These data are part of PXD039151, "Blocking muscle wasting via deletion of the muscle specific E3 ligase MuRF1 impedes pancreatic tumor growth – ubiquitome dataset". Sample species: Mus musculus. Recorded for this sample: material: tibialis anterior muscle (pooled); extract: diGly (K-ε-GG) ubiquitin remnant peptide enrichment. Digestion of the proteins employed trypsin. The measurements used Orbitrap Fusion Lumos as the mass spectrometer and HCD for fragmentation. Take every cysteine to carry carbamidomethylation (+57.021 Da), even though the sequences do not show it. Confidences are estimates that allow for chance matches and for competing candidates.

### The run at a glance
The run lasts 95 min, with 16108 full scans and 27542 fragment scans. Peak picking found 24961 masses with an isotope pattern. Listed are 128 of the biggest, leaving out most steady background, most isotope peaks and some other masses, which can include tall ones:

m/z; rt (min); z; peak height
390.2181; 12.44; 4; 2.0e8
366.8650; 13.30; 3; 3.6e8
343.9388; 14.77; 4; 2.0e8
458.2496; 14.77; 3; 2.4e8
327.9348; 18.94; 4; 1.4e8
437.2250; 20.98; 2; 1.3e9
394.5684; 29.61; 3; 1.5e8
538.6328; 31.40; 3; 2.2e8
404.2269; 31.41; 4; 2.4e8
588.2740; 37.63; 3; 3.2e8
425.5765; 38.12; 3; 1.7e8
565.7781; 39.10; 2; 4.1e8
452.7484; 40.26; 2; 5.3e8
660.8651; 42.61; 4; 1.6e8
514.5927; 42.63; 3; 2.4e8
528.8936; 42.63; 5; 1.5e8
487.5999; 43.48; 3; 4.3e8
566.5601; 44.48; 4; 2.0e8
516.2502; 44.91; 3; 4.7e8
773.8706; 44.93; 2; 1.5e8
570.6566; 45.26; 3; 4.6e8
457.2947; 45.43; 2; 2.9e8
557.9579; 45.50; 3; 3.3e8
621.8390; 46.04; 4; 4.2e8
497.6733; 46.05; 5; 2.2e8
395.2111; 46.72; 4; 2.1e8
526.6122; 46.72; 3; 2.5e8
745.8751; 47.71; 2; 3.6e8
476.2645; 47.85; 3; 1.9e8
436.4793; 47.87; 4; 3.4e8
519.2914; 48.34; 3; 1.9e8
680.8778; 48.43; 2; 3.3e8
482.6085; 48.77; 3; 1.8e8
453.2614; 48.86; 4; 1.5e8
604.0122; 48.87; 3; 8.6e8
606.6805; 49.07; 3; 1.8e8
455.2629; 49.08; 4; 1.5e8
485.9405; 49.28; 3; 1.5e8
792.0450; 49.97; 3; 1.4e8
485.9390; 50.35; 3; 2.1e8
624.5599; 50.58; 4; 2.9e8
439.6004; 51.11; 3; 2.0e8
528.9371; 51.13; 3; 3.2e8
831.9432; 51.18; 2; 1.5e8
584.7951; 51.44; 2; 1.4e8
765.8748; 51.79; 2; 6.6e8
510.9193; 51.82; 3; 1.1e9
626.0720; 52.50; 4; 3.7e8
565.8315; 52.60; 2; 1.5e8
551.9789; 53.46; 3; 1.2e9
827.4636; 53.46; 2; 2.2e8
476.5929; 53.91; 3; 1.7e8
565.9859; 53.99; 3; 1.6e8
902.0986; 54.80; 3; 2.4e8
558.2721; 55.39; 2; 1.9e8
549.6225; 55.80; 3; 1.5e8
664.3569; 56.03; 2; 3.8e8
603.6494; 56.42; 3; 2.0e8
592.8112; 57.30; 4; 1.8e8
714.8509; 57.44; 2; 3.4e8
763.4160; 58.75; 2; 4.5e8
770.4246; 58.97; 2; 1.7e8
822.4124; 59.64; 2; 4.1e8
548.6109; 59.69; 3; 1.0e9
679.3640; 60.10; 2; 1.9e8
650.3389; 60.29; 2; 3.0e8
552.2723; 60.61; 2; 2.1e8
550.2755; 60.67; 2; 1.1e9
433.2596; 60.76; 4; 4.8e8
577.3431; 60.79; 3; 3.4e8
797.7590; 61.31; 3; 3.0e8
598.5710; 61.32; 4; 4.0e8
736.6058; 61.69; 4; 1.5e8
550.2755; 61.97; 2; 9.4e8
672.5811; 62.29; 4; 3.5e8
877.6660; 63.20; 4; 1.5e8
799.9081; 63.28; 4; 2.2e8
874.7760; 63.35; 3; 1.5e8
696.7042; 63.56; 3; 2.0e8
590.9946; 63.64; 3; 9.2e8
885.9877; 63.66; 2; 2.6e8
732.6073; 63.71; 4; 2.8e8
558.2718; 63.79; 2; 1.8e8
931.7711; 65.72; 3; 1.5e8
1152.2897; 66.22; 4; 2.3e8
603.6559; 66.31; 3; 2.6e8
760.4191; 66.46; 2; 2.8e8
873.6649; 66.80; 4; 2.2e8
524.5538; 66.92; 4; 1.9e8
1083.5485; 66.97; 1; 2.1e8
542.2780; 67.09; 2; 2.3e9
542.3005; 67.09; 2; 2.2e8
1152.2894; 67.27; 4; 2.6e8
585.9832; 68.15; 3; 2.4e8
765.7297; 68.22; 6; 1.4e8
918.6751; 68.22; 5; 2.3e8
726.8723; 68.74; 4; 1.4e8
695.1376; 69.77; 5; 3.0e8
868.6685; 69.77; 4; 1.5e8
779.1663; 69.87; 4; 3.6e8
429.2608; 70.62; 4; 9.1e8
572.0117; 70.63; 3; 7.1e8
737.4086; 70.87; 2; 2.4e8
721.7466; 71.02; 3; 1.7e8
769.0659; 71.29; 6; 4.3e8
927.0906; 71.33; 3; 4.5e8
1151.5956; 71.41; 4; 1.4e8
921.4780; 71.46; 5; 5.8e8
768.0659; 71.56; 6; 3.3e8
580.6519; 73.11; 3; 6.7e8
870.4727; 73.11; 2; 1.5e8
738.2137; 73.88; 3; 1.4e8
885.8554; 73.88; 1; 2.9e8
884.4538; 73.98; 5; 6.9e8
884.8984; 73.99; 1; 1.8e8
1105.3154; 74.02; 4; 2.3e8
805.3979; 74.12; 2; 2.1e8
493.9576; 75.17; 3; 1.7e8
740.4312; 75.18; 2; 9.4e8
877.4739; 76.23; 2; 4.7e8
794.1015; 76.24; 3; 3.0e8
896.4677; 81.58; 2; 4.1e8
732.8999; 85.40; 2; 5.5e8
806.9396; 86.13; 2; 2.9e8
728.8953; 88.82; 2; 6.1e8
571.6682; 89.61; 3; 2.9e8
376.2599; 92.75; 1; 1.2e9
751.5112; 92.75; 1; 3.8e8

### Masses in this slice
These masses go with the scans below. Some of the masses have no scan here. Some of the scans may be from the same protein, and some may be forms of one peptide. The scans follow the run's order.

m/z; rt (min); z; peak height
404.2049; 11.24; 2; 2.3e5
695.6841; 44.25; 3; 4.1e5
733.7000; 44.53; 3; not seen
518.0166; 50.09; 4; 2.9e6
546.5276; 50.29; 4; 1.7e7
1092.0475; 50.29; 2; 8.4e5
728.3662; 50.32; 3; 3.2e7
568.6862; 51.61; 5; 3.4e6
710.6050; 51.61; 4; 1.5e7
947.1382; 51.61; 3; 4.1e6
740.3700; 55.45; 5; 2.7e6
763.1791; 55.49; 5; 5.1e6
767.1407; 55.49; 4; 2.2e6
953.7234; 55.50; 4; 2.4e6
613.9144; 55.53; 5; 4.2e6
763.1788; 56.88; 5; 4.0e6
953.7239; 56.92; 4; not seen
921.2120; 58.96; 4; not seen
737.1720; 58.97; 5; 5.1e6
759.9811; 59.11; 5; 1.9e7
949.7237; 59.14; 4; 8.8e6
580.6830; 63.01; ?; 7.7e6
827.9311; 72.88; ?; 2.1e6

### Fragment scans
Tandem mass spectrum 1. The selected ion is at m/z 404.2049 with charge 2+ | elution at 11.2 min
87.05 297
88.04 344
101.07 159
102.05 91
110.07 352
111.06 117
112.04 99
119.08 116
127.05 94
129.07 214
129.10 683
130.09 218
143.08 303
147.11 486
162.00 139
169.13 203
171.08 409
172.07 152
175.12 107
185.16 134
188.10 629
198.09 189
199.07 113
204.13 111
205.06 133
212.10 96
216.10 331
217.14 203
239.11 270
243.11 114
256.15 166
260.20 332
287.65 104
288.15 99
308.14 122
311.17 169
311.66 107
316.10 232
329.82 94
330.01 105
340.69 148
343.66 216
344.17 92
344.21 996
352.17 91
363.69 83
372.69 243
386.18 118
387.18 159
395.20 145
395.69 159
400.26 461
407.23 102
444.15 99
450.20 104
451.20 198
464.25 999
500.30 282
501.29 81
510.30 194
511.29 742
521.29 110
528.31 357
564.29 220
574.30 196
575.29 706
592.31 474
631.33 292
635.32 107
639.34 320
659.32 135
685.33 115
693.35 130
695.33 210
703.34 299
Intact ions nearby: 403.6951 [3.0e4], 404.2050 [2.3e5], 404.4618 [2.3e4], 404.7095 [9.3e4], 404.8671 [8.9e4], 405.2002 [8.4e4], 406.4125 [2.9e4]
Call: NTQGM(ox)LK 0.99
Annotation:
mz,ion
87.05,a1
101.07,immonium Q
129.10,y1-H2O
130.09,y1-NH3
147.11,y1
188.10,a2
198.09,b2-H2O
199.07,b2-NH3
216.10,b2
260.20,y2
288.15,y5-NH3 2+
395.20,prec-H2O 2+
395.69,prec-NH3 2+
400.26,y4-CH4SO
407.23,y3
464.25,y4
528.31,y5-CH4SO
575.29,y5-NH3
592.31,y5
693.35,y6

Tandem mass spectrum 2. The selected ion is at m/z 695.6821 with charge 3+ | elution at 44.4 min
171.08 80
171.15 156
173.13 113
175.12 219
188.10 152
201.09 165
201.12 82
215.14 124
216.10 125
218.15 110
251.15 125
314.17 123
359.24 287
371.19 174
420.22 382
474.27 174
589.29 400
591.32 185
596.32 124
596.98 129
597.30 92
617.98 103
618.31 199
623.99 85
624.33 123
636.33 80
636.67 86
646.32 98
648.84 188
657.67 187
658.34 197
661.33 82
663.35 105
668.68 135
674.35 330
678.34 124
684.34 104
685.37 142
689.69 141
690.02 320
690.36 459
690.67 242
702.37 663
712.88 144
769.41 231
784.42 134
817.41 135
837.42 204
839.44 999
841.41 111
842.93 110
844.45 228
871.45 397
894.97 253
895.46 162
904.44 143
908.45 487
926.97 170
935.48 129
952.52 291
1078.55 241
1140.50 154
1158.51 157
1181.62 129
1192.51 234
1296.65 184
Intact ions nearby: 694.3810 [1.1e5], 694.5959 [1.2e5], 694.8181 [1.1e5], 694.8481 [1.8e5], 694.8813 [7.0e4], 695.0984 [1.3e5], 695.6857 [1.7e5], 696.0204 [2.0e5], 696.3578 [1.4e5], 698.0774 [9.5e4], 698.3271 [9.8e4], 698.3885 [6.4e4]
Call: NTQGM(ox)LKDTQLHLDDALR 0.99
Annotation:
mz,ion
175.12,y1
188.10,a2
216.10,b2
251.15,internal LH
359.24,y3
420.22,y7 2+
474.27,y4
589.29,y5
591.32,y10 2+
623.99,y16 3+
624.33,y16 3+ isotope
648.84,y11 2+
657.67,y17 3+
674.35,prec-CH4SO 3+
689.69,prec-H2O 3+
690.02,prec-NH3 3+
702.37,y6
712.88,y12 2+
769.41,y13 2+
839.44,y7
842.93,y14 2+
871.45,y15 2+
926.97,y16-NH3 2+
935.48,y16 2+
952.52,y8
1181.62,y10
1296.65,y11

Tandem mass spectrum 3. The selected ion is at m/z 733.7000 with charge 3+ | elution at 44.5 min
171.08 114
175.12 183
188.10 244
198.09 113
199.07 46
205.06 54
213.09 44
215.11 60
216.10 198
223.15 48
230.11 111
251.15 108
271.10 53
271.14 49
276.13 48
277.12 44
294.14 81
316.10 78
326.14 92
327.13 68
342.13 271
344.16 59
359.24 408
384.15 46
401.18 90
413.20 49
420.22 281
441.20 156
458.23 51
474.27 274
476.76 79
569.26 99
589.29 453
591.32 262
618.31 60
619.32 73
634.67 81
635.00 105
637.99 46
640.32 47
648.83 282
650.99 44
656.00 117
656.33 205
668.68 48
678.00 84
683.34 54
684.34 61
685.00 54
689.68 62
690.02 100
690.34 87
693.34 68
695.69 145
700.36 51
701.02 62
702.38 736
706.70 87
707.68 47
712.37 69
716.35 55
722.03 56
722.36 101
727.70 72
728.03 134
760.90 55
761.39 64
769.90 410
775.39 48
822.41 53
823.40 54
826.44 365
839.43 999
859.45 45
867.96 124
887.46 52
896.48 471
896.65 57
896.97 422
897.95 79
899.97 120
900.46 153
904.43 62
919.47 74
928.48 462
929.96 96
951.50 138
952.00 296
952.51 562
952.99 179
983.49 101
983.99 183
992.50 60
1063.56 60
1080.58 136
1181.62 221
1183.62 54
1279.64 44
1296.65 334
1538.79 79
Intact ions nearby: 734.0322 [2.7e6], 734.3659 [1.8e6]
Compared with scan 2, this peptide measures about 114.05 Da heavier. The peaks in common include scan 2's y6, y7, y7 2+, y8, y10, y10 2+, y11 and y11 2+. Moved by the same mass, divided by the ion's charge: that scan's y12 2+ to 769.90, y13 2+ to 826.44, y14 2+ to 899.97, y15 2+ to 928.48, y16 2+ to 992.50.
Call: NTQGM(ox)LK(gg)DTQLHLDDALR 0.99
Annotation:
mz,ion
175.12,y1
188.10,a2
198.09,b2-H2O
199.07,b2-NH3
205.06,internal GM(ox)
216.10,b2
223.15,internal LH-CO
230.11,internal TQ
251.15,internal LH
326.14,b3-H2O
327.13,b3-NH3
344.16,b3
359.24,y3
384.15,b4-NH3
401.18,b4
420.22,y7 2+
458.23,internal DTQL
474.27,y4
476.76,y8 2+
589.29,y5
591.32,y10 2+
619.32,y15 3+
640.32,y11-NH3 2+
648.83,y11 2+
695.69,y17 3+
702.38,y6
712.37,prec-CH4SO 3+
727.70,prec-H2O 3+
728.03,prec-NH3 3+
760.90,y12-H2O 2+
761.39,y12-NH3 2+
769.90,y12 2+
822.41,y7-NH3
826.44,y13 2+
839.43,y7
867.96,y14-CH4SO 2+
899.97,y14 2+
900.46,y14 2+ isotope
919.47,y15-H2O 2+
928.48,y15 2+
952.51,y8
983.49,y16-H2O 2+
983.99,y16-NH3 2+
992.50,y16 2+
1063.56,y9-NH3
1080.58,y9
1181.62,y10
1279.64,y11-NH3
1296.65,y11
1538.79,y12

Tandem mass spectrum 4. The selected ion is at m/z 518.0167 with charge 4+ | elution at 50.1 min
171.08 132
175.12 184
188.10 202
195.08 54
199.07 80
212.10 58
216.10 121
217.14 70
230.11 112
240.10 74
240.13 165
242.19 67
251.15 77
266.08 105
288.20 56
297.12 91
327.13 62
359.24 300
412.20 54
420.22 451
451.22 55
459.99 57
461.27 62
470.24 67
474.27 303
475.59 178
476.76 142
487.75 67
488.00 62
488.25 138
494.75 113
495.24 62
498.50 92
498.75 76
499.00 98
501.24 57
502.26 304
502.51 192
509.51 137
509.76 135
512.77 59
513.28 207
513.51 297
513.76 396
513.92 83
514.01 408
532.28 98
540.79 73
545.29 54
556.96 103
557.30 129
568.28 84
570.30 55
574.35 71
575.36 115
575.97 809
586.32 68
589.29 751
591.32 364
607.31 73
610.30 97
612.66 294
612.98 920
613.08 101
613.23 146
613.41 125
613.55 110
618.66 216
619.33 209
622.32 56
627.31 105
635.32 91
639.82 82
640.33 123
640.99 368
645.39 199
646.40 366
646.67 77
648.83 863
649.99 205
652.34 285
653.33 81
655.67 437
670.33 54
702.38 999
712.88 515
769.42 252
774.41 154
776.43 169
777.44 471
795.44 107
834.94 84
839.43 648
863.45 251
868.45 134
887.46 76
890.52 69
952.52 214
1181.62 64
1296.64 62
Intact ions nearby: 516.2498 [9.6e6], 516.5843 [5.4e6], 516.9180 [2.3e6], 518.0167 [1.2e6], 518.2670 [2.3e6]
Compared with scan 2, this peptide measures about 15.99 Da lighter. Recurring here: scan 2's y7 2+, y8, y10, y10 2+, y11, y11 2+, y12 2+ and y13 2+. Moved by the same mass, divided by the ion's charge: scan 2's y14 2+ to 834.94, y15 2+ to 863.45, y16 3+ to 618.66, y17 3+ to 652.34.
Call: NTQGMLKDTQLHLDDALR 0.99
Annotation:
mz,ion
175.12,y1
188.10,a2
199.07,b2-NH3
212.10,internal TQ-H2O
216.10,b2
230.11,internal TQ
242.19,internal LK
251.15,internal LH
288.20,y2
327.13,b3-NH3
359.24,y3
420.22,y7 2+
474.27,y4
475.59,y12 3+
476.76,y8 2+
495.24,b9 2+
513.28,y13 3+
513.51,prec-H2O 4+
513.76,prec-NH3 4+
514.01,prec-NH3 4+ isotope
532.28,y9-NH3 2+
540.79,y9 2+
556.96,y14 3+
557.30,y14 3+ isotope
575.97,y15 3+
589.29,y5
591.32,y10 2+
618.66,y16 3+
639.82,y11-H2O 2+
640.33,y11-NH3 2+
648.83,y11 2+
652.34,y17 3+
702.38,y6
712.88,y12 2+
769.42,y13 2+
834.94,y14 2+
839.43,y7
863.45,y15 2+
952.52,y8
1181.62,y10
1296.64,y11

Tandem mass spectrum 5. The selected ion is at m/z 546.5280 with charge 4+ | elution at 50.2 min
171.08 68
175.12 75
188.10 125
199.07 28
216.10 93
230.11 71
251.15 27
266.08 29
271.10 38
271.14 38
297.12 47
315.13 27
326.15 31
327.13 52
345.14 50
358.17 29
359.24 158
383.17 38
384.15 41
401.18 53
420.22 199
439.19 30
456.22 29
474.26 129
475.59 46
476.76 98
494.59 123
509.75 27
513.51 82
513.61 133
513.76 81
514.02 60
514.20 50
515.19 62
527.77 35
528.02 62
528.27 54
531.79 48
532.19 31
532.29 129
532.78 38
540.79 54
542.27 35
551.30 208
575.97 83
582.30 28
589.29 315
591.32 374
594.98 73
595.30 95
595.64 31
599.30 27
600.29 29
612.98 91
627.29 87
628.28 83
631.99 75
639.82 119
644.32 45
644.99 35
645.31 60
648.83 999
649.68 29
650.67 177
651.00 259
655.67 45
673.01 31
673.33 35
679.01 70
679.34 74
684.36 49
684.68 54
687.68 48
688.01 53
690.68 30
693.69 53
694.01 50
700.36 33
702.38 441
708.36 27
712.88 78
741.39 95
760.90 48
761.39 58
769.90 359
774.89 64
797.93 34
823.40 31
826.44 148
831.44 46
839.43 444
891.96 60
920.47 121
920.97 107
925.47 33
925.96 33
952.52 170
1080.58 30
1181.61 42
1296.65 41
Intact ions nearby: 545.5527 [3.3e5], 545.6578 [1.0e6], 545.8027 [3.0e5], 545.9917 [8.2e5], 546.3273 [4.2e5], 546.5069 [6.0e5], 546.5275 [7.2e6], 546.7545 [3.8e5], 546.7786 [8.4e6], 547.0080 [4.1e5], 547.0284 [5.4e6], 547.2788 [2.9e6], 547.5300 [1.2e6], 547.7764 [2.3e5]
Against scan 3, this peptide measures about 16.00 Da lighter. Recurring here: scan 3's y8 2+, y9, y10, y10 2+, y11, y11 2+, y12 2+ and y13 2+. Moved by the same mass, divided by the ion's charge: scan 3's y14 2+ to 891.96, y15 2+ to 920.47.
Call: NTQGMLK(gg)DTQLHLDDALR 0.99
Annotation:
mz,ion
175.12,y1
188.10,a2
199.07,b2-NH3
216.10,b2
230.11,internal TQ
251.15,internal LH
326.15,b3-H2O
327.13,b3-NH3
345.14,internal DTQ
358.17,internal K(gg)D
359.24,y3
383.17,b4-H2O
384.15,b4-NH3
401.18,b4
420.22,y7 2+
474.26,y4
476.76,y8 2+
513.61,y12 3+
514.20,b5-H2O
515.19,b5-NH3
531.79,y9-H2O 2+
532.29,y9-NH3 2+
540.79,y9 2+
542.27,prec-NH3 4+
551.30,y13 3+
589.29,y5
591.32,y10 2+
594.98,y14 3+
627.29,b6-H2O
628.28,b6-NH3
639.82,y11-H2O 2+
645.31,b6
648.83,y11 2+
684.36,y6-H2O
702.38,y6
760.90,y12-H2O 2+
761.39,y12-NH3 2+
769.90,y12 2+
826.44,y13 2+
839.43,y7
891.96,y14 2+
920.47,y15 2+
952.52,y8
1080.58,y9
1181.61,y10
1296.65,y11

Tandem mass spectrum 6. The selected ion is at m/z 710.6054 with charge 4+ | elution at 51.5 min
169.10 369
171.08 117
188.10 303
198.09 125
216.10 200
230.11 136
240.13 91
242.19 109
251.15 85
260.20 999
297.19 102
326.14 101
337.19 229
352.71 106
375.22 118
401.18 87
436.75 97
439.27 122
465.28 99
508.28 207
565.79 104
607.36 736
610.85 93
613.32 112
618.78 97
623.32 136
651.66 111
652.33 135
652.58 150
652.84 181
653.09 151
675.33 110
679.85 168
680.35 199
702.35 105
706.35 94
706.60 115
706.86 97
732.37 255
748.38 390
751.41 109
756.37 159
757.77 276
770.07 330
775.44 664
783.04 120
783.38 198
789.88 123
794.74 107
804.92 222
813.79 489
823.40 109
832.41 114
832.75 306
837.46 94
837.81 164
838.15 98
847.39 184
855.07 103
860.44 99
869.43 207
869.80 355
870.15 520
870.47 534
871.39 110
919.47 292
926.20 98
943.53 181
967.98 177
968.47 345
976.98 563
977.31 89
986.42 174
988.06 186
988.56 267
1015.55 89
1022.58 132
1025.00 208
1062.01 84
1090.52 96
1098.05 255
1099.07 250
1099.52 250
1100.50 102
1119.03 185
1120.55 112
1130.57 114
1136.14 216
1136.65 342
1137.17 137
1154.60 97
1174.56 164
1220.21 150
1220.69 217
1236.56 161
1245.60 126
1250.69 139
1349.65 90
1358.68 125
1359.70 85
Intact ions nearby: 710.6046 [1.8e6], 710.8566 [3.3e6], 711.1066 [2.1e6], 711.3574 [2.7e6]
Compared with scan 5, this peptide measures about 656.31 Da heavier. The peaks in common include that scan's b2 and b4. Moved by the same mass, divided by the ion's charge: that scan's y3 to 1015.55 (y9 here), y4 to 1130.57 (y10 here), y5 to 1245.60 (y11 here), y6 to 1358.68 (y12 here), y7 2+ to 748.38 (y13 2+ here).
Call: NTQGMLK(gg)DTQLHLDDALRGQDDLK 0.99
Annotation:
mz,ion
188.10,a2
198.09,b2-H2O
216.10,b2
242.19,y2-H2O
260.20,y2
326.14,b3-H2O
375.22,y3
401.18,b4
508.28,y9 2+
565.79,y10 2+
613.32,y16 3+
651.66,y17 3+
675.33,y6
679.85,y12 2+
680.35,y12 2+ isotope
706.35,prec-NH3 4+
706.60,prec-NH3 4+ isotope
732.37,y18 3+
748.38,y13 2+
770.07,y19 3+
804.92,y14 2+
832.75,y21 3+
860.44,y15-NH3 2+
869.43,b7-H2O
919.47,y16 2+
967.98,y17-H2O 2+
968.47,y17-NH3 2+
976.98,y17 2+
1015.55,y9
1098.05,y18 2+
1130.57,y10
1154.60,y19 2+
1245.60,y11
1358.68,y12

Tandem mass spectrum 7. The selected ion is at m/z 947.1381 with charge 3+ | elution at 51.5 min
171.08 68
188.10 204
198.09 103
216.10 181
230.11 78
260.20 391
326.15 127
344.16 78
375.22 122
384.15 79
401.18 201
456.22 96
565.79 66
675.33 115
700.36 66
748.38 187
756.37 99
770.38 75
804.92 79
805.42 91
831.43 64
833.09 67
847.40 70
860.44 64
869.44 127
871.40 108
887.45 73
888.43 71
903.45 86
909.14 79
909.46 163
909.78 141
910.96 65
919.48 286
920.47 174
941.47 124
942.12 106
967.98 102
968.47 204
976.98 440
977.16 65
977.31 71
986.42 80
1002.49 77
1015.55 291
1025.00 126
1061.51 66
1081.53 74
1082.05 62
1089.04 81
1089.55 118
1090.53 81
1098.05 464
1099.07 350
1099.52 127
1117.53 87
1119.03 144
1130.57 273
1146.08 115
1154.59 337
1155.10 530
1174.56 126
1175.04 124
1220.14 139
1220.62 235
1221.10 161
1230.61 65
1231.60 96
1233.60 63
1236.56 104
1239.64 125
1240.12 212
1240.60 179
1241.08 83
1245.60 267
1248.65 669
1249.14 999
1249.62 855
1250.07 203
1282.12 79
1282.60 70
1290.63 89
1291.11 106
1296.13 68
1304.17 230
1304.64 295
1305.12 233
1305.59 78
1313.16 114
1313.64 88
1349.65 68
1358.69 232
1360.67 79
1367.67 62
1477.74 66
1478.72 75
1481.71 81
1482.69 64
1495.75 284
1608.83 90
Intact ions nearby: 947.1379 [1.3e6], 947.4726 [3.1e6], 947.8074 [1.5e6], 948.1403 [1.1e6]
Same neutral mass as scan 6, at another charge and at about the same time. The peaks in common include scan 6's y11, y12, y13 2+, y14 2+, y16 2+, y17 2+, y18 2+ and y19 2+.
Call: NTQGMLK(gg)DTQLHLDDALRGQDDLK 0.99
Annotation:
mz,ion
188.10,a2
198.09,b2-H2O
216.10,b2
230.11,internal TQ
260.20,y2
326.15,b3-H2O
344.16,b3
375.22,y3
384.15,b4-NH3
401.18,b4
565.79,y10 2+
675.33,y6
748.38,y13 2+
804.92,y14 2+
805.42,y14 2+ isotope
831.43,y7
860.44,y15-NH3 2+
869.44,b7-H2O
887.45,b7
910.96,y16-NH3 2+
919.48,y16 2+
941.47,prec-NH3 3+
967.98,y17-H2O 2+
968.47,y17-NH3 2+
976.98,y17 2+
1015.55,y9
1089.04,y18-H2O 2+
1089.55,y18-NH3 2+
1098.05,y18 2+
1130.57,y10
1146.08,y19-NH3 2+
1154.59,y19 2+
1155.10,y19 2+ isotope
1239.64,y21-H2O 2+
1240.12,y21-NH3 2+
1245.60,y11
1358.69,y12
1477.74,y13-H2O
1478.72,y13-NH3
1481.71,b12
1495.75,y13
1608.83,y14

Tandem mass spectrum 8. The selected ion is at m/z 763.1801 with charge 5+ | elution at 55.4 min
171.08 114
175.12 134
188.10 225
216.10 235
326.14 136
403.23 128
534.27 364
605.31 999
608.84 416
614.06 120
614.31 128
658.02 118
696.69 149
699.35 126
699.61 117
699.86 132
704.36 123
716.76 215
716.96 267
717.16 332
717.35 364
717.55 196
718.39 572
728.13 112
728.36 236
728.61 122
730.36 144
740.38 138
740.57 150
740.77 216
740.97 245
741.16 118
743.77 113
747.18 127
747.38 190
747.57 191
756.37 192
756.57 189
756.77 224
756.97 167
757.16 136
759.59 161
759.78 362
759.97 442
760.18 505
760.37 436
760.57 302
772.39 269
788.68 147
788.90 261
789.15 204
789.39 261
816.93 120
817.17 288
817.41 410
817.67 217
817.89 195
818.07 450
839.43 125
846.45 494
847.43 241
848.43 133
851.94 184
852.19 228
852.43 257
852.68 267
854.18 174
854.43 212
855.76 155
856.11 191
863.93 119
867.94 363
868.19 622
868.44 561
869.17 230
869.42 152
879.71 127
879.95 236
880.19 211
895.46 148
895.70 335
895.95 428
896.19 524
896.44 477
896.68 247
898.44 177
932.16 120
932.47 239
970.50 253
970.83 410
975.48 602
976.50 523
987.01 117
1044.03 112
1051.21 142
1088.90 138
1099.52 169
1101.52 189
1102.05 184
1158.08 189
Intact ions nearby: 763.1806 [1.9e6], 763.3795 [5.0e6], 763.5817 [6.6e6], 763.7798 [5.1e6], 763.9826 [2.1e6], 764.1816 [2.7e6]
Call: NTQGM(ox)LK(gg)DTQLHLDDALRGQDDLKEQLAMVER 0.99
Annotation:
mz,ion
175.12,y1
188.10,a2
216.10,b2
326.14,b3-H2O
403.23,y3
534.27,y4
605.31,y5
608.84,y10 2+
658.02,y17 3+
718.39,y6
759.59,prec-H2O 5+
759.78,prec-NH3 5+
772.39,y20 3+
789.39,b20 3+
818.07,y21 3+
846.45,y7
854.43,b14-H2O 2+
855.76,y22 3+
970.50,y25 3+
975.48,y8
1044.03,y18 2+
1051.21,y26 3+
1088.90,y27 3+
1101.52,y19 2+
1158.08,y20 2+

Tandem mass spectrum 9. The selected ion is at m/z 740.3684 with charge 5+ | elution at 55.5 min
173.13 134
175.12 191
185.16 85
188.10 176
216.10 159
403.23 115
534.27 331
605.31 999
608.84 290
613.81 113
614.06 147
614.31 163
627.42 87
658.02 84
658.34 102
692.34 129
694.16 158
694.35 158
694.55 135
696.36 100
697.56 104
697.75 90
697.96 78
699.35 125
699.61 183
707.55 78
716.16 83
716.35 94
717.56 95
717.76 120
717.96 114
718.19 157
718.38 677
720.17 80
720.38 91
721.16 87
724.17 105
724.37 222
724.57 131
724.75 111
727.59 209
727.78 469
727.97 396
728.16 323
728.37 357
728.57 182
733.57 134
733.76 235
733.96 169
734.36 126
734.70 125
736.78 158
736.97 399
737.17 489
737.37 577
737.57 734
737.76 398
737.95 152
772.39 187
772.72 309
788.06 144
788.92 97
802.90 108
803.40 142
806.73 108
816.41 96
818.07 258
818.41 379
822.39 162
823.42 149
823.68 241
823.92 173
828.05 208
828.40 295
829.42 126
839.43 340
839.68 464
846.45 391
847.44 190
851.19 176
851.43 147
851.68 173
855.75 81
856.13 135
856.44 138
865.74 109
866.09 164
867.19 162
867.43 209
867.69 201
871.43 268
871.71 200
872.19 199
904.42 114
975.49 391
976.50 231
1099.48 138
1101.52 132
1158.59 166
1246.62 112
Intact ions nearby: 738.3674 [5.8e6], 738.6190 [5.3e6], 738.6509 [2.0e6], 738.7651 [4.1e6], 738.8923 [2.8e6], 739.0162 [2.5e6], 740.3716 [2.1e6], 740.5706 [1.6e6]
Against scan 8, this peptide measures about 114.06 Da lighter. The peaks in common include scan 8's y6, y7, y8, y10 2+, y17 3+, y19 2+, y20 3+ and y21 3+.
Call: NTQGM(ox)LKDTQLHLDDALRGQDDLKEQLAMVER 0.99
Annotation:
mz,ion
175.12,y1
188.10,a2
216.10,b2
403.23,y3
534.27,y4
605.31,y5
608.84,y10 2+
658.02,y17 3+
692.34,b12 2+
696.36,y18 3+
717.56,y31 5+
717.76,y31 5+ isotope
717.96,y31 5+ 2nd isotope
718.38,y6
734.70,y19 3+
736.78,prec-H2O 5+
736.97,prec-NH3 5+
737.17,prec-NH3 5+ isotope
737.37,prec-NH3 5+ 2nd isotope
737.57,prec-NH3 5+ 3rd isotope
772.39,y20 3+
772.72,y20 3+ isotope
816.41,y14 2+
818.07,y21 3+
828.05,b22 3+
829.42,y7-NH3
846.45,y7
865.74,b23 3+
904.42,b8
975.49,y8
1101.52,y19 2+
1246.62,b11

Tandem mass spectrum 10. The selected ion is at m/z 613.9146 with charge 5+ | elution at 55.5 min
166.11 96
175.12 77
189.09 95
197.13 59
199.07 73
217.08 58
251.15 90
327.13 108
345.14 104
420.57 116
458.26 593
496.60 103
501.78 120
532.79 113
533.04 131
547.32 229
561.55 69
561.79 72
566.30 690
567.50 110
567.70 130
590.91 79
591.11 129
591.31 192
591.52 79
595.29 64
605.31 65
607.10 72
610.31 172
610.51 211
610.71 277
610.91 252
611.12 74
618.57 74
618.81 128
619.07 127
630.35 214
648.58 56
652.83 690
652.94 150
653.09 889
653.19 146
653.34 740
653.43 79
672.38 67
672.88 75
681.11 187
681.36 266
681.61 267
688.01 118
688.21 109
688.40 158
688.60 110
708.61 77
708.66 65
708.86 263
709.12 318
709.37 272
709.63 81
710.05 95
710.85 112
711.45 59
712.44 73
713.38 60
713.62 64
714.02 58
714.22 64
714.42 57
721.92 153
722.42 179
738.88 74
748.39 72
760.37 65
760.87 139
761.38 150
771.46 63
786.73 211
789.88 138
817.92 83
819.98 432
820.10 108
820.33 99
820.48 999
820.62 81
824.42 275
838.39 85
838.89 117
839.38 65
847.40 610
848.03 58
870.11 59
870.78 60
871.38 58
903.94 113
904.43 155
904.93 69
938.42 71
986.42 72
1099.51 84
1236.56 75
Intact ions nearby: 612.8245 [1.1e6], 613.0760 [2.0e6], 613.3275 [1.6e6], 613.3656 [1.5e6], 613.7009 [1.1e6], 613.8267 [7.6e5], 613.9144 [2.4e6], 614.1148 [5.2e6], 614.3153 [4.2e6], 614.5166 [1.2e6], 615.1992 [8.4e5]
Call: DTQLHLDDALRGQDDLKEQLAMVERR 0.99
Annotation:
mz,ion
166.11,y2 2+
175.12,y1
189.09,a2
199.07,b2-H2O
217.08,b2
327.13,b3-H2O
345.14,b3
420.57,y10 3+
458.26,y11 3+
496.60,y12 3+
501.78,y8 2+
566.30,y9 2+
590.91,y25 5+
591.11,y25 5+ isotope
591.31,y25 5+ 2nd isotope
591.52,y25 5+ 3rd isotope
595.29,b5
610.31,prec-H2O 5+
610.51,prec-NH3 5+
610.71,prec-NH3 5+ isotope
610.91,prec-NH3 5+ 2nd isotope
611.12,prec-NH3 5+ 3rd isotope
630.35,y10 2+
710.05,y18 3+
748.39,y19 3+
786.73,y20 3+
789.88,b14 2+
824.42,y21 3+
838.39,b15-H2O 2+
838.89,b15-NH3 2+
847.40,b15 2+
870.11,y22 3+
903.94,b16 2+
938.42,b8

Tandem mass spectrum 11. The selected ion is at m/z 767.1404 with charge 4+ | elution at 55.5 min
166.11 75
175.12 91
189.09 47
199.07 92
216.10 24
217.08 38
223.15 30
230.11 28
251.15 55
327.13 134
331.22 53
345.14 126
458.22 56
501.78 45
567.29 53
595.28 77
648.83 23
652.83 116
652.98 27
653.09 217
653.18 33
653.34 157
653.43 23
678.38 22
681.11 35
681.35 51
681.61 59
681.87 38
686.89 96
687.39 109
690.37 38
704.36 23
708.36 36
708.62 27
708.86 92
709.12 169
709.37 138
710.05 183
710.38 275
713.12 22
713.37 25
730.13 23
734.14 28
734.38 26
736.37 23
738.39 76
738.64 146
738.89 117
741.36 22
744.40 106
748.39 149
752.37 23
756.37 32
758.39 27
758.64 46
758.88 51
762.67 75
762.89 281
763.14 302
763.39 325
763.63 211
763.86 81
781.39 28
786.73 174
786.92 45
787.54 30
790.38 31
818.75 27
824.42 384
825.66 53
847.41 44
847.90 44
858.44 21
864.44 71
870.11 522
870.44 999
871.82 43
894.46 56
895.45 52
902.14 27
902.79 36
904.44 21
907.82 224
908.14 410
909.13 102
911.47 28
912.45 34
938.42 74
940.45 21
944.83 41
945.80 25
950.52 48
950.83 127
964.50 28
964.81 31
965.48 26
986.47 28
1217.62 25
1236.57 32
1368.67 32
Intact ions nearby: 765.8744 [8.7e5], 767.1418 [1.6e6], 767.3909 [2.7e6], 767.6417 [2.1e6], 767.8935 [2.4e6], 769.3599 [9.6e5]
Same neutral mass as scan 10, in a different charge state and at about the same time. Shared peaks include that scan's y1, y2 2+, y8 2+, y18 3+, y19 3+, y20 3+, y21 3+ and y22 3+.
Call: DTQLHLDDALRGQDDLKEQLAMVERR 0.99
Annotation:
mz,ion
166.11,y2 2+
175.12,y1
189.09,a2
199.07,b2-H2O
217.08,b2
327.13,b3-H2O
331.22,y2
345.14,b3
458.22,b4
501.78,y8 2+
567.29,a5
595.28,b5
678.38,y11-NH3 2+
681.11,y23 4+
686.89,y11 2+
687.39,y11 2+ isotope
690.37,y5
708.36,b6
710.05,y18 3+
710.38,y18 3+ isotope
713.12,y24 4+
713.37,y24 4+ isotope
738.39,y25 4+
738.64,y25 4+ isotope
738.89,y25 4+ 2nd isotope
744.40,y12 2+
748.39,y19 3+
762.89,prec-NH3 4+
763.14,prec-NH3 4+ isotope
763.39,prec-NH3 4+ 2nd isotope
763.63,prec-NH3 4+ 3rd isotope
786.73,y20 3+
824.42,y21 3+
870.11,y22 3+
870.44,y22 3+ isotope
894.46,y15 2+
907.82,y23 3+
912.45,b24 3+
938.42,b8

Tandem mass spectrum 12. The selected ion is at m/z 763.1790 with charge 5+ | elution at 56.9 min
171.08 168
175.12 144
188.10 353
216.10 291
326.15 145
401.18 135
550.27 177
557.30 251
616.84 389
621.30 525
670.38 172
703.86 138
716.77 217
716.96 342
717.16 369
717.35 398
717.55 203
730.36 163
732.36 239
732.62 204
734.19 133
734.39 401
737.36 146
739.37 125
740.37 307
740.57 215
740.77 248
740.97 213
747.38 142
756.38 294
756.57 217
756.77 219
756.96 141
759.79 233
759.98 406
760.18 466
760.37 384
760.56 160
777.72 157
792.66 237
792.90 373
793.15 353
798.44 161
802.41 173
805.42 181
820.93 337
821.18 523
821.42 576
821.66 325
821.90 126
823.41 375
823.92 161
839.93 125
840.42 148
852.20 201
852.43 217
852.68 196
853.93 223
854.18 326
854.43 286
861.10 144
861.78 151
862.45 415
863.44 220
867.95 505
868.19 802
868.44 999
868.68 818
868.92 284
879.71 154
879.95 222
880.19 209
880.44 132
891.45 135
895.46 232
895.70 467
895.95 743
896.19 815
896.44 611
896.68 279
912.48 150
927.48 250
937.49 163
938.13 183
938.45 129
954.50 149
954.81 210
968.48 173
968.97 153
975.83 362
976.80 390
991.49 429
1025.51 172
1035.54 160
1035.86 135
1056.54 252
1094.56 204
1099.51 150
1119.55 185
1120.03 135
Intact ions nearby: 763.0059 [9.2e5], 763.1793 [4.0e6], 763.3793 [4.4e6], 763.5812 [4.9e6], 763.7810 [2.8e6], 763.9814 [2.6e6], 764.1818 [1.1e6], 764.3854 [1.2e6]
Relative to scan 9, the neutral mass is about 114.05 Da heavier. Recurring here: that scan's b2 and y1. Shifted by that mass, divided by the ion's charge: that scan's y31 5+ to 740.37.
Call: NTQGMLK(gg)DTQLHLDDALRGQDDLKEQLAM(ox)VER 0.80; NTQGMLKDTQLHLDDALRGQDDLK(gg)EQLAM(ox)VER 0.10
Annotation for the first candidate:
mz,ion
175.12,y1
188.10,a2
216.10,b2
326.15,b3-H2O
401.18,b4
550.27,y4
557.30,y5-CH4SO
616.84,y10 2+
621.30,y5
670.38,y6-CH4SO
717.35,y6-NH3
732.36,b12-H2O 2+
734.39,y6
740.37,y31 5+
740.57,y31 5+ isotope
740.77,y31 5+ 2nd isotope
759.79,prec-NH3 5+
759.98,prec-NH3 5+ isotope
760.18,prec-NH3 5+ 2nd isotope
777.72,y20 3+
823.41,y21 3+
861.10,y22 3+
862.45,y7
937.49,y24 3+
975.83,y25 3+
991.49,y8
1056.54,y26 3+

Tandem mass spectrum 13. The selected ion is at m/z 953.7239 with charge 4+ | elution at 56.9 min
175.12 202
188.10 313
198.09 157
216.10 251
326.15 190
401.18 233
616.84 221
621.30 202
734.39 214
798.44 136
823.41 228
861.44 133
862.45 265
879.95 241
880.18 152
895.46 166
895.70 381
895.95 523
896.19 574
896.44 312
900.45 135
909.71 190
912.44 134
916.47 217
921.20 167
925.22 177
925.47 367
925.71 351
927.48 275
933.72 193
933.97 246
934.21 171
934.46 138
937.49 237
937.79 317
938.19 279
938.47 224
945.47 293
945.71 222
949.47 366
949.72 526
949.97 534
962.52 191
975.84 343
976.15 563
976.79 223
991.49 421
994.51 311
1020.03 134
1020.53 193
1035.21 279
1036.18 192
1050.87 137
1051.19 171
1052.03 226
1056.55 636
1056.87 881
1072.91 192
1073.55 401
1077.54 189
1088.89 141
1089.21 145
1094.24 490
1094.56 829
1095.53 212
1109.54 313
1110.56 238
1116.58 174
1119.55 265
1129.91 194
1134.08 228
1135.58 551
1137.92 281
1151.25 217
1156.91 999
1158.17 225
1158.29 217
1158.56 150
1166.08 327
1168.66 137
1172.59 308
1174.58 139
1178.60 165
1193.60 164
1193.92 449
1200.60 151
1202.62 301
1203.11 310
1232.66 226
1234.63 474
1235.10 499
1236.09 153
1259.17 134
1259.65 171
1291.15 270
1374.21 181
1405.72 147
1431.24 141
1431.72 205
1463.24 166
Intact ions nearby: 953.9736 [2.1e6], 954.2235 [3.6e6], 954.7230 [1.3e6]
Relative to scan 3, this peptide measures about 1612.79 Da heavier. Shared peaks include that scan's b2, b4 and y1. Moved by the same mass, divided by the ion's charge: that scan's y15 3+ to 1156.91 (y29 3+ here).
Call: NTQGMLK(gg)DTQLHLDDALRGQDDLKEQLAM(ox)VER 0.99
Annotation:
mz,ion
175.12,y1
188.10,a2
198.09,b2-H2O
216.10,b2
326.15,b3-H2O
401.18,b4
616.84,y10 2+
621.30,y5
734.39,y6
798.44,y7-CH4SO
823.41,y21 3+
862.45,y7
937.49,y24 3+
949.47,prec-NH3 4+
949.72,prec-NH3 4+ isotope
949.97,prec-NH3 4+ 2nd isotope
962.52,y17-CH4SO 2+
991.49,y8
994.51,y17 2+
1020.03,y18-CH4SO 2+
1020.53,y18-CH4SO 2+ isotope
1052.03,y18 2+
1056.55,y26 3+
1077.54,y19-CH4SO 2+
1094.24,y27 3+
1109.54,y19 2+
1134.08,y20-CH4SO 2+
1137.92,y28 3+
1156.91,y29 3+
1166.08,y20 2+
1168.66,y10-CH4SO
1232.66,y10
1234.63,y21 2+
1291.15,y22 2+
1405.72,y24 2+
1463.24,y25 2+

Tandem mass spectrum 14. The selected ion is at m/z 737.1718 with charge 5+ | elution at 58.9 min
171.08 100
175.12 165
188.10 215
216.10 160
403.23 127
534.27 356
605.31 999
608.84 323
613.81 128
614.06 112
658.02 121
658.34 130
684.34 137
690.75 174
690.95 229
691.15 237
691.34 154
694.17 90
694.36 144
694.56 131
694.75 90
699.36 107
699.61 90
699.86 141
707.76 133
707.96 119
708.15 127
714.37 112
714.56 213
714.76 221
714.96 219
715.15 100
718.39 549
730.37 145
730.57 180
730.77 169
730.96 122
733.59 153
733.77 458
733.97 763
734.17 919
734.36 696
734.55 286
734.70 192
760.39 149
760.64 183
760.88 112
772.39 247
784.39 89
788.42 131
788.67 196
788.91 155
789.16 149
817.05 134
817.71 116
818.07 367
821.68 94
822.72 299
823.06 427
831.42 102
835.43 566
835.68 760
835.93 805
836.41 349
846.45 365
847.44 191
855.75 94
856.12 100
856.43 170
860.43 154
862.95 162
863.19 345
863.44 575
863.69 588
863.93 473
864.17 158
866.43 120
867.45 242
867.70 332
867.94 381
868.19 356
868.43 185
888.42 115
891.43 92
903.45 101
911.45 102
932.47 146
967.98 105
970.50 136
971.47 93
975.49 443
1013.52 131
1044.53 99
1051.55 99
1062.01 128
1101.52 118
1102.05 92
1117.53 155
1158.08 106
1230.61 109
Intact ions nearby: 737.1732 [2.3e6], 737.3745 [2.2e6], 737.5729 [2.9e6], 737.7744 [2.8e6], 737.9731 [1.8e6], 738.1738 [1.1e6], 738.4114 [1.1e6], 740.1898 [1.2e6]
Compared with scan 9, the neutral mass is about 15.98 Da lighter. The peaks in common include that scan's y6, y7, y8, y10 2+, y17 3+, y19 3+, y20 3+ and y21 3+. Moved by the same mass, divided by the ion's charge: that scan's b8 to 888.42, b12 2+ to 684.34, b22 3+ to 822.72, b23 3+ to 860.43.
Call: NTQGMLKDTQLHLDDALRGQDDLKEQLAMVER 0.99
Annotation:
mz,ion
175.12,y1
188.10,a2
216.10,b2
403.23,y3
534.27,y4
605.31,y5
608.84,y10 2+
658.02,y17 3+
684.34,b12 2+
718.39,y6
733.77,prec-NH3 5+
733.97,prec-NH3 5+ isotope
734.17,prec-NH3 5+ 2nd isotope
734.70,y19 3+
772.39,y20 3+
784.39,b21 3+
818.07,y21 3+
822.72,b22 3+
846.45,y7
860.43,b23 3+
888.42,b8
891.43,b16 2+
970.50,y25 3+
971.47,b9-H2O
975.49,y8
1117.53,b10
1158.08,y20 2+
1230.61,b11

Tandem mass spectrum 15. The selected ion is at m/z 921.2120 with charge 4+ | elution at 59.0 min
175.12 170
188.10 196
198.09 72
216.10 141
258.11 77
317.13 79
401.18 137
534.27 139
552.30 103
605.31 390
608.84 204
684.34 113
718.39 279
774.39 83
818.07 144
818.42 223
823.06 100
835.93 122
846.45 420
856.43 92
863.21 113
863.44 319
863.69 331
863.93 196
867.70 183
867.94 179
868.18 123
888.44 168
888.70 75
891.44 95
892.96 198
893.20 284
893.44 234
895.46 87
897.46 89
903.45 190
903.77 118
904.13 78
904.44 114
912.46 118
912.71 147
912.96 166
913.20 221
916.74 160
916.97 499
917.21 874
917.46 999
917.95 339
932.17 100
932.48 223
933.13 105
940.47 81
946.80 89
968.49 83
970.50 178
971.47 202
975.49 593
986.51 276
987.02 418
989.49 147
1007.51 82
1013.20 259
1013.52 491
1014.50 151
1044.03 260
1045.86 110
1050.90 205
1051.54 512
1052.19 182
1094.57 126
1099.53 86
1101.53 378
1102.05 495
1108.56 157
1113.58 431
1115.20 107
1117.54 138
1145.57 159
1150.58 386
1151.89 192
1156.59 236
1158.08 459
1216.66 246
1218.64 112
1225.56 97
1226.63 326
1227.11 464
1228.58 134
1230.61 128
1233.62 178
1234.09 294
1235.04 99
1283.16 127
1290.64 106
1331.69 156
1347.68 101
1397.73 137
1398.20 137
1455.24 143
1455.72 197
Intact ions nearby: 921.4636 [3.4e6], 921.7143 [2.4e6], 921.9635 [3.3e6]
Same neutral mass as scan 14, in a different charge state and at about the same time. The peaks in common include that scan's y5, y6, y7, y8, y10 2+, y20 2+, y21 3+ and y25 3+.
Call: NTQGMLKDTQLHLDDALRGQDDLKEQLAMVER 0.99
Annotation:
mz,ion
175.12,y1
188.10,a2
198.09,b2-H2O
216.10,b2
317.13,internal QGM
401.18,b4
534.27,y4
552.30,y9 2+
605.31,y5
608.84,y10 2+
684.34,b12 2+
718.39,y6
818.07,y21 3+
846.45,y7
888.44,b8
891.44,b16 2+
916.97,prec-NH3 4+
917.21,prec-NH3 4+ isotope
917.46,prec-NH3 4+ 2nd isotope
970.50,y25 3+
971.47,b9-H2O
975.49,y8
986.51,y17 2+
987.02,y17 2+ isotope
989.49,b9
1013.20,y26 3+
1044.03,y18 2+
1094.57,y28 3+
1099.53,b10-H2O
1101.53,y19 2+
1113.58,y29 3+
1117.54,b10
1158.08,y20 2+
1216.66,y10
1226.63,y21 2+
1230.61,b11
1283.16,y22 2+
1331.69,y11
1397.73,y24 2+
1455.24,y25 2+

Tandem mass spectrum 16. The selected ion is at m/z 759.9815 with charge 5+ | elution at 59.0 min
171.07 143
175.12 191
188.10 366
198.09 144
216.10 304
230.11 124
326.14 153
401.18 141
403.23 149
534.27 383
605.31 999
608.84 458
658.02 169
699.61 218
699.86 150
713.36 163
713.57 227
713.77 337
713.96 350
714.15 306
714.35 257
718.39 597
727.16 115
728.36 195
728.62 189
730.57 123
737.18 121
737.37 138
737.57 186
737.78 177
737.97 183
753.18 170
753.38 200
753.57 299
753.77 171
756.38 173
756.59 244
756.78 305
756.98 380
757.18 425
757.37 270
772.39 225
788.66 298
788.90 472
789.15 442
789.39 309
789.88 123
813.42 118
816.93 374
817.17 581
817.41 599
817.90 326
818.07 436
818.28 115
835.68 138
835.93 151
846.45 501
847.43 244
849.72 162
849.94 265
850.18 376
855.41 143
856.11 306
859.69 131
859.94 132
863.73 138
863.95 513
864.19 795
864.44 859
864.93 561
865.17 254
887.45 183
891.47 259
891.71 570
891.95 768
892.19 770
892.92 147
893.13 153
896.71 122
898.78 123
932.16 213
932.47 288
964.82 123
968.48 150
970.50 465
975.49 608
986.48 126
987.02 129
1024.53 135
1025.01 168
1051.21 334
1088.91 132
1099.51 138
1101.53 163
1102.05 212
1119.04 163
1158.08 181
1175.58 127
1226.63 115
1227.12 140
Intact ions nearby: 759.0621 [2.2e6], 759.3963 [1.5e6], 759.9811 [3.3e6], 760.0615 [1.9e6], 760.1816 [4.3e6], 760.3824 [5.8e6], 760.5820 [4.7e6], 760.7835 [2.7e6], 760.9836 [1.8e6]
Relative to scan 8, this peptide measures about 15.99 Da lighter. The peaks in common include scan 8's y17 3+, y19 2+, y20 2+, y20 3+, y21 3+, y25 3+, y26 3+ and y27 3+.
Call: NTQGMLK(gg)DTQLHLDDALRGQDDLKEQLAMVER 0.99
Annotation:
mz,ion
175.12,y1
188.10,a2
198.09,b2-H2O
216.10,b2
326.14,b3-H2O
401.18,b4
403.23,y3
534.27,y4
605.31,y5
608.84,y10 2+
658.02,y17 3+
718.39,y6
756.38,prec-H2O 5+
756.59,prec-NH3 5+
756.78,prec-NH3 5+ isotope
756.98,prec-NH3 5+ 2nd isotope
772.39,y20 3+
788.90,b13-H2O 2+
789.39,b13-NH3 2+
818.07,y21 3+
846.45,y7
855.41,b14 2+
887.45,b7
932.16,y24 3+
970.50,y25 3+
975.49,y8
1051.21,y26 3+
1088.91,y27 3+
1101.53,y19 2+
1158.08,y20 2+
1175.58,b20 2+
1226.63,y21 2+

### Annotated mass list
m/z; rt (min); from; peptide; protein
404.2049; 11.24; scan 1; NTQGM(ox)LK; Myh4
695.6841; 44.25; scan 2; NTQGM(ox)LKDTQLHLDDALR; Myh4
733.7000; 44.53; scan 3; NTQGM(ox)LK(gg)DTQLHLDDALR; Myh4
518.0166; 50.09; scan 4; NTQGMLKDTQLHLDDALR; Myh4
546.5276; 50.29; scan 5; NTQGMLK(gg)DTQLHLDDALR; Myh4
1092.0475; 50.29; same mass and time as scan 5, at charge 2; NTQGMLK(gg)DTQLHLDDALR; Myh4
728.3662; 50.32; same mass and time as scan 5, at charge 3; NTQGMLK(gg)DTQLHLDDALR; Myh4
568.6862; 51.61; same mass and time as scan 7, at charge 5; NTQGMLK(gg)DTQLHLDDALRGQDDLK; Myh4
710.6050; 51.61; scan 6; NTQGMLK(gg)DTQLHLDDALRGQDDLK; Myh4
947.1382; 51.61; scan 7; NTQGMLK(gg)DTQLHLDDALRGQDDLK; Myh4
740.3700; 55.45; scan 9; NTQGM(ox)LKDTQLHLDDALRGQDDLKEQLAMVER; Myh4
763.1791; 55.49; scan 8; NTQGM(ox)LK(gg)DTQLHLDDALRGQDDLKEQLAMVER; Myh4
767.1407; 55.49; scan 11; DTQLHLDDALRGQDDLKEQLAMVERR; Myh4
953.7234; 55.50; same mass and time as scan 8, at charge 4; NTQGM(ox)LK(gg)DTQLHLDDALRGQDDLKEQLAMVER; Myh4
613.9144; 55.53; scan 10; DTQLHLDDALRGQDDLKEQLAMVERR; Myh4
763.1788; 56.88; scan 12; NTQGMLK(gg)DTQLHLDDALRGQDDLKEQLAM(ox)VER (site uncertain); Myh4
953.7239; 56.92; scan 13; NTQGMLK(gg)DTQLHLDDALRGQDDLKEQLAM(ox)VER; Myh4
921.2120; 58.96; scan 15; NTQGMLKDTQLHLDDALRGQDDLKEQLAMVER; Myh4
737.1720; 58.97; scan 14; NTQGMLKDTQLHLDDALRGQDDLKEQLAMVER; Myh4
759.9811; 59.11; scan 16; NTQGMLK(gg)DTQLHLDDALRGQDDLKEQLAMVER; Myh4
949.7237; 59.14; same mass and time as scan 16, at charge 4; NTQGMLK(gg)DTQLHLDDALRGQDDLKEQLAMVER; Myh4
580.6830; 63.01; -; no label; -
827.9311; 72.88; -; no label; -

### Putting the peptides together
- Scans 1, 2, 3, 4, 5, 6, 7, 8, 9, 10, 11, 12, 13, 14, 15 and 16: 5 peptides of Myosin-4 (Myh4, Q5SX39). These scans cover residues 1649-1681 of its 1939 residues.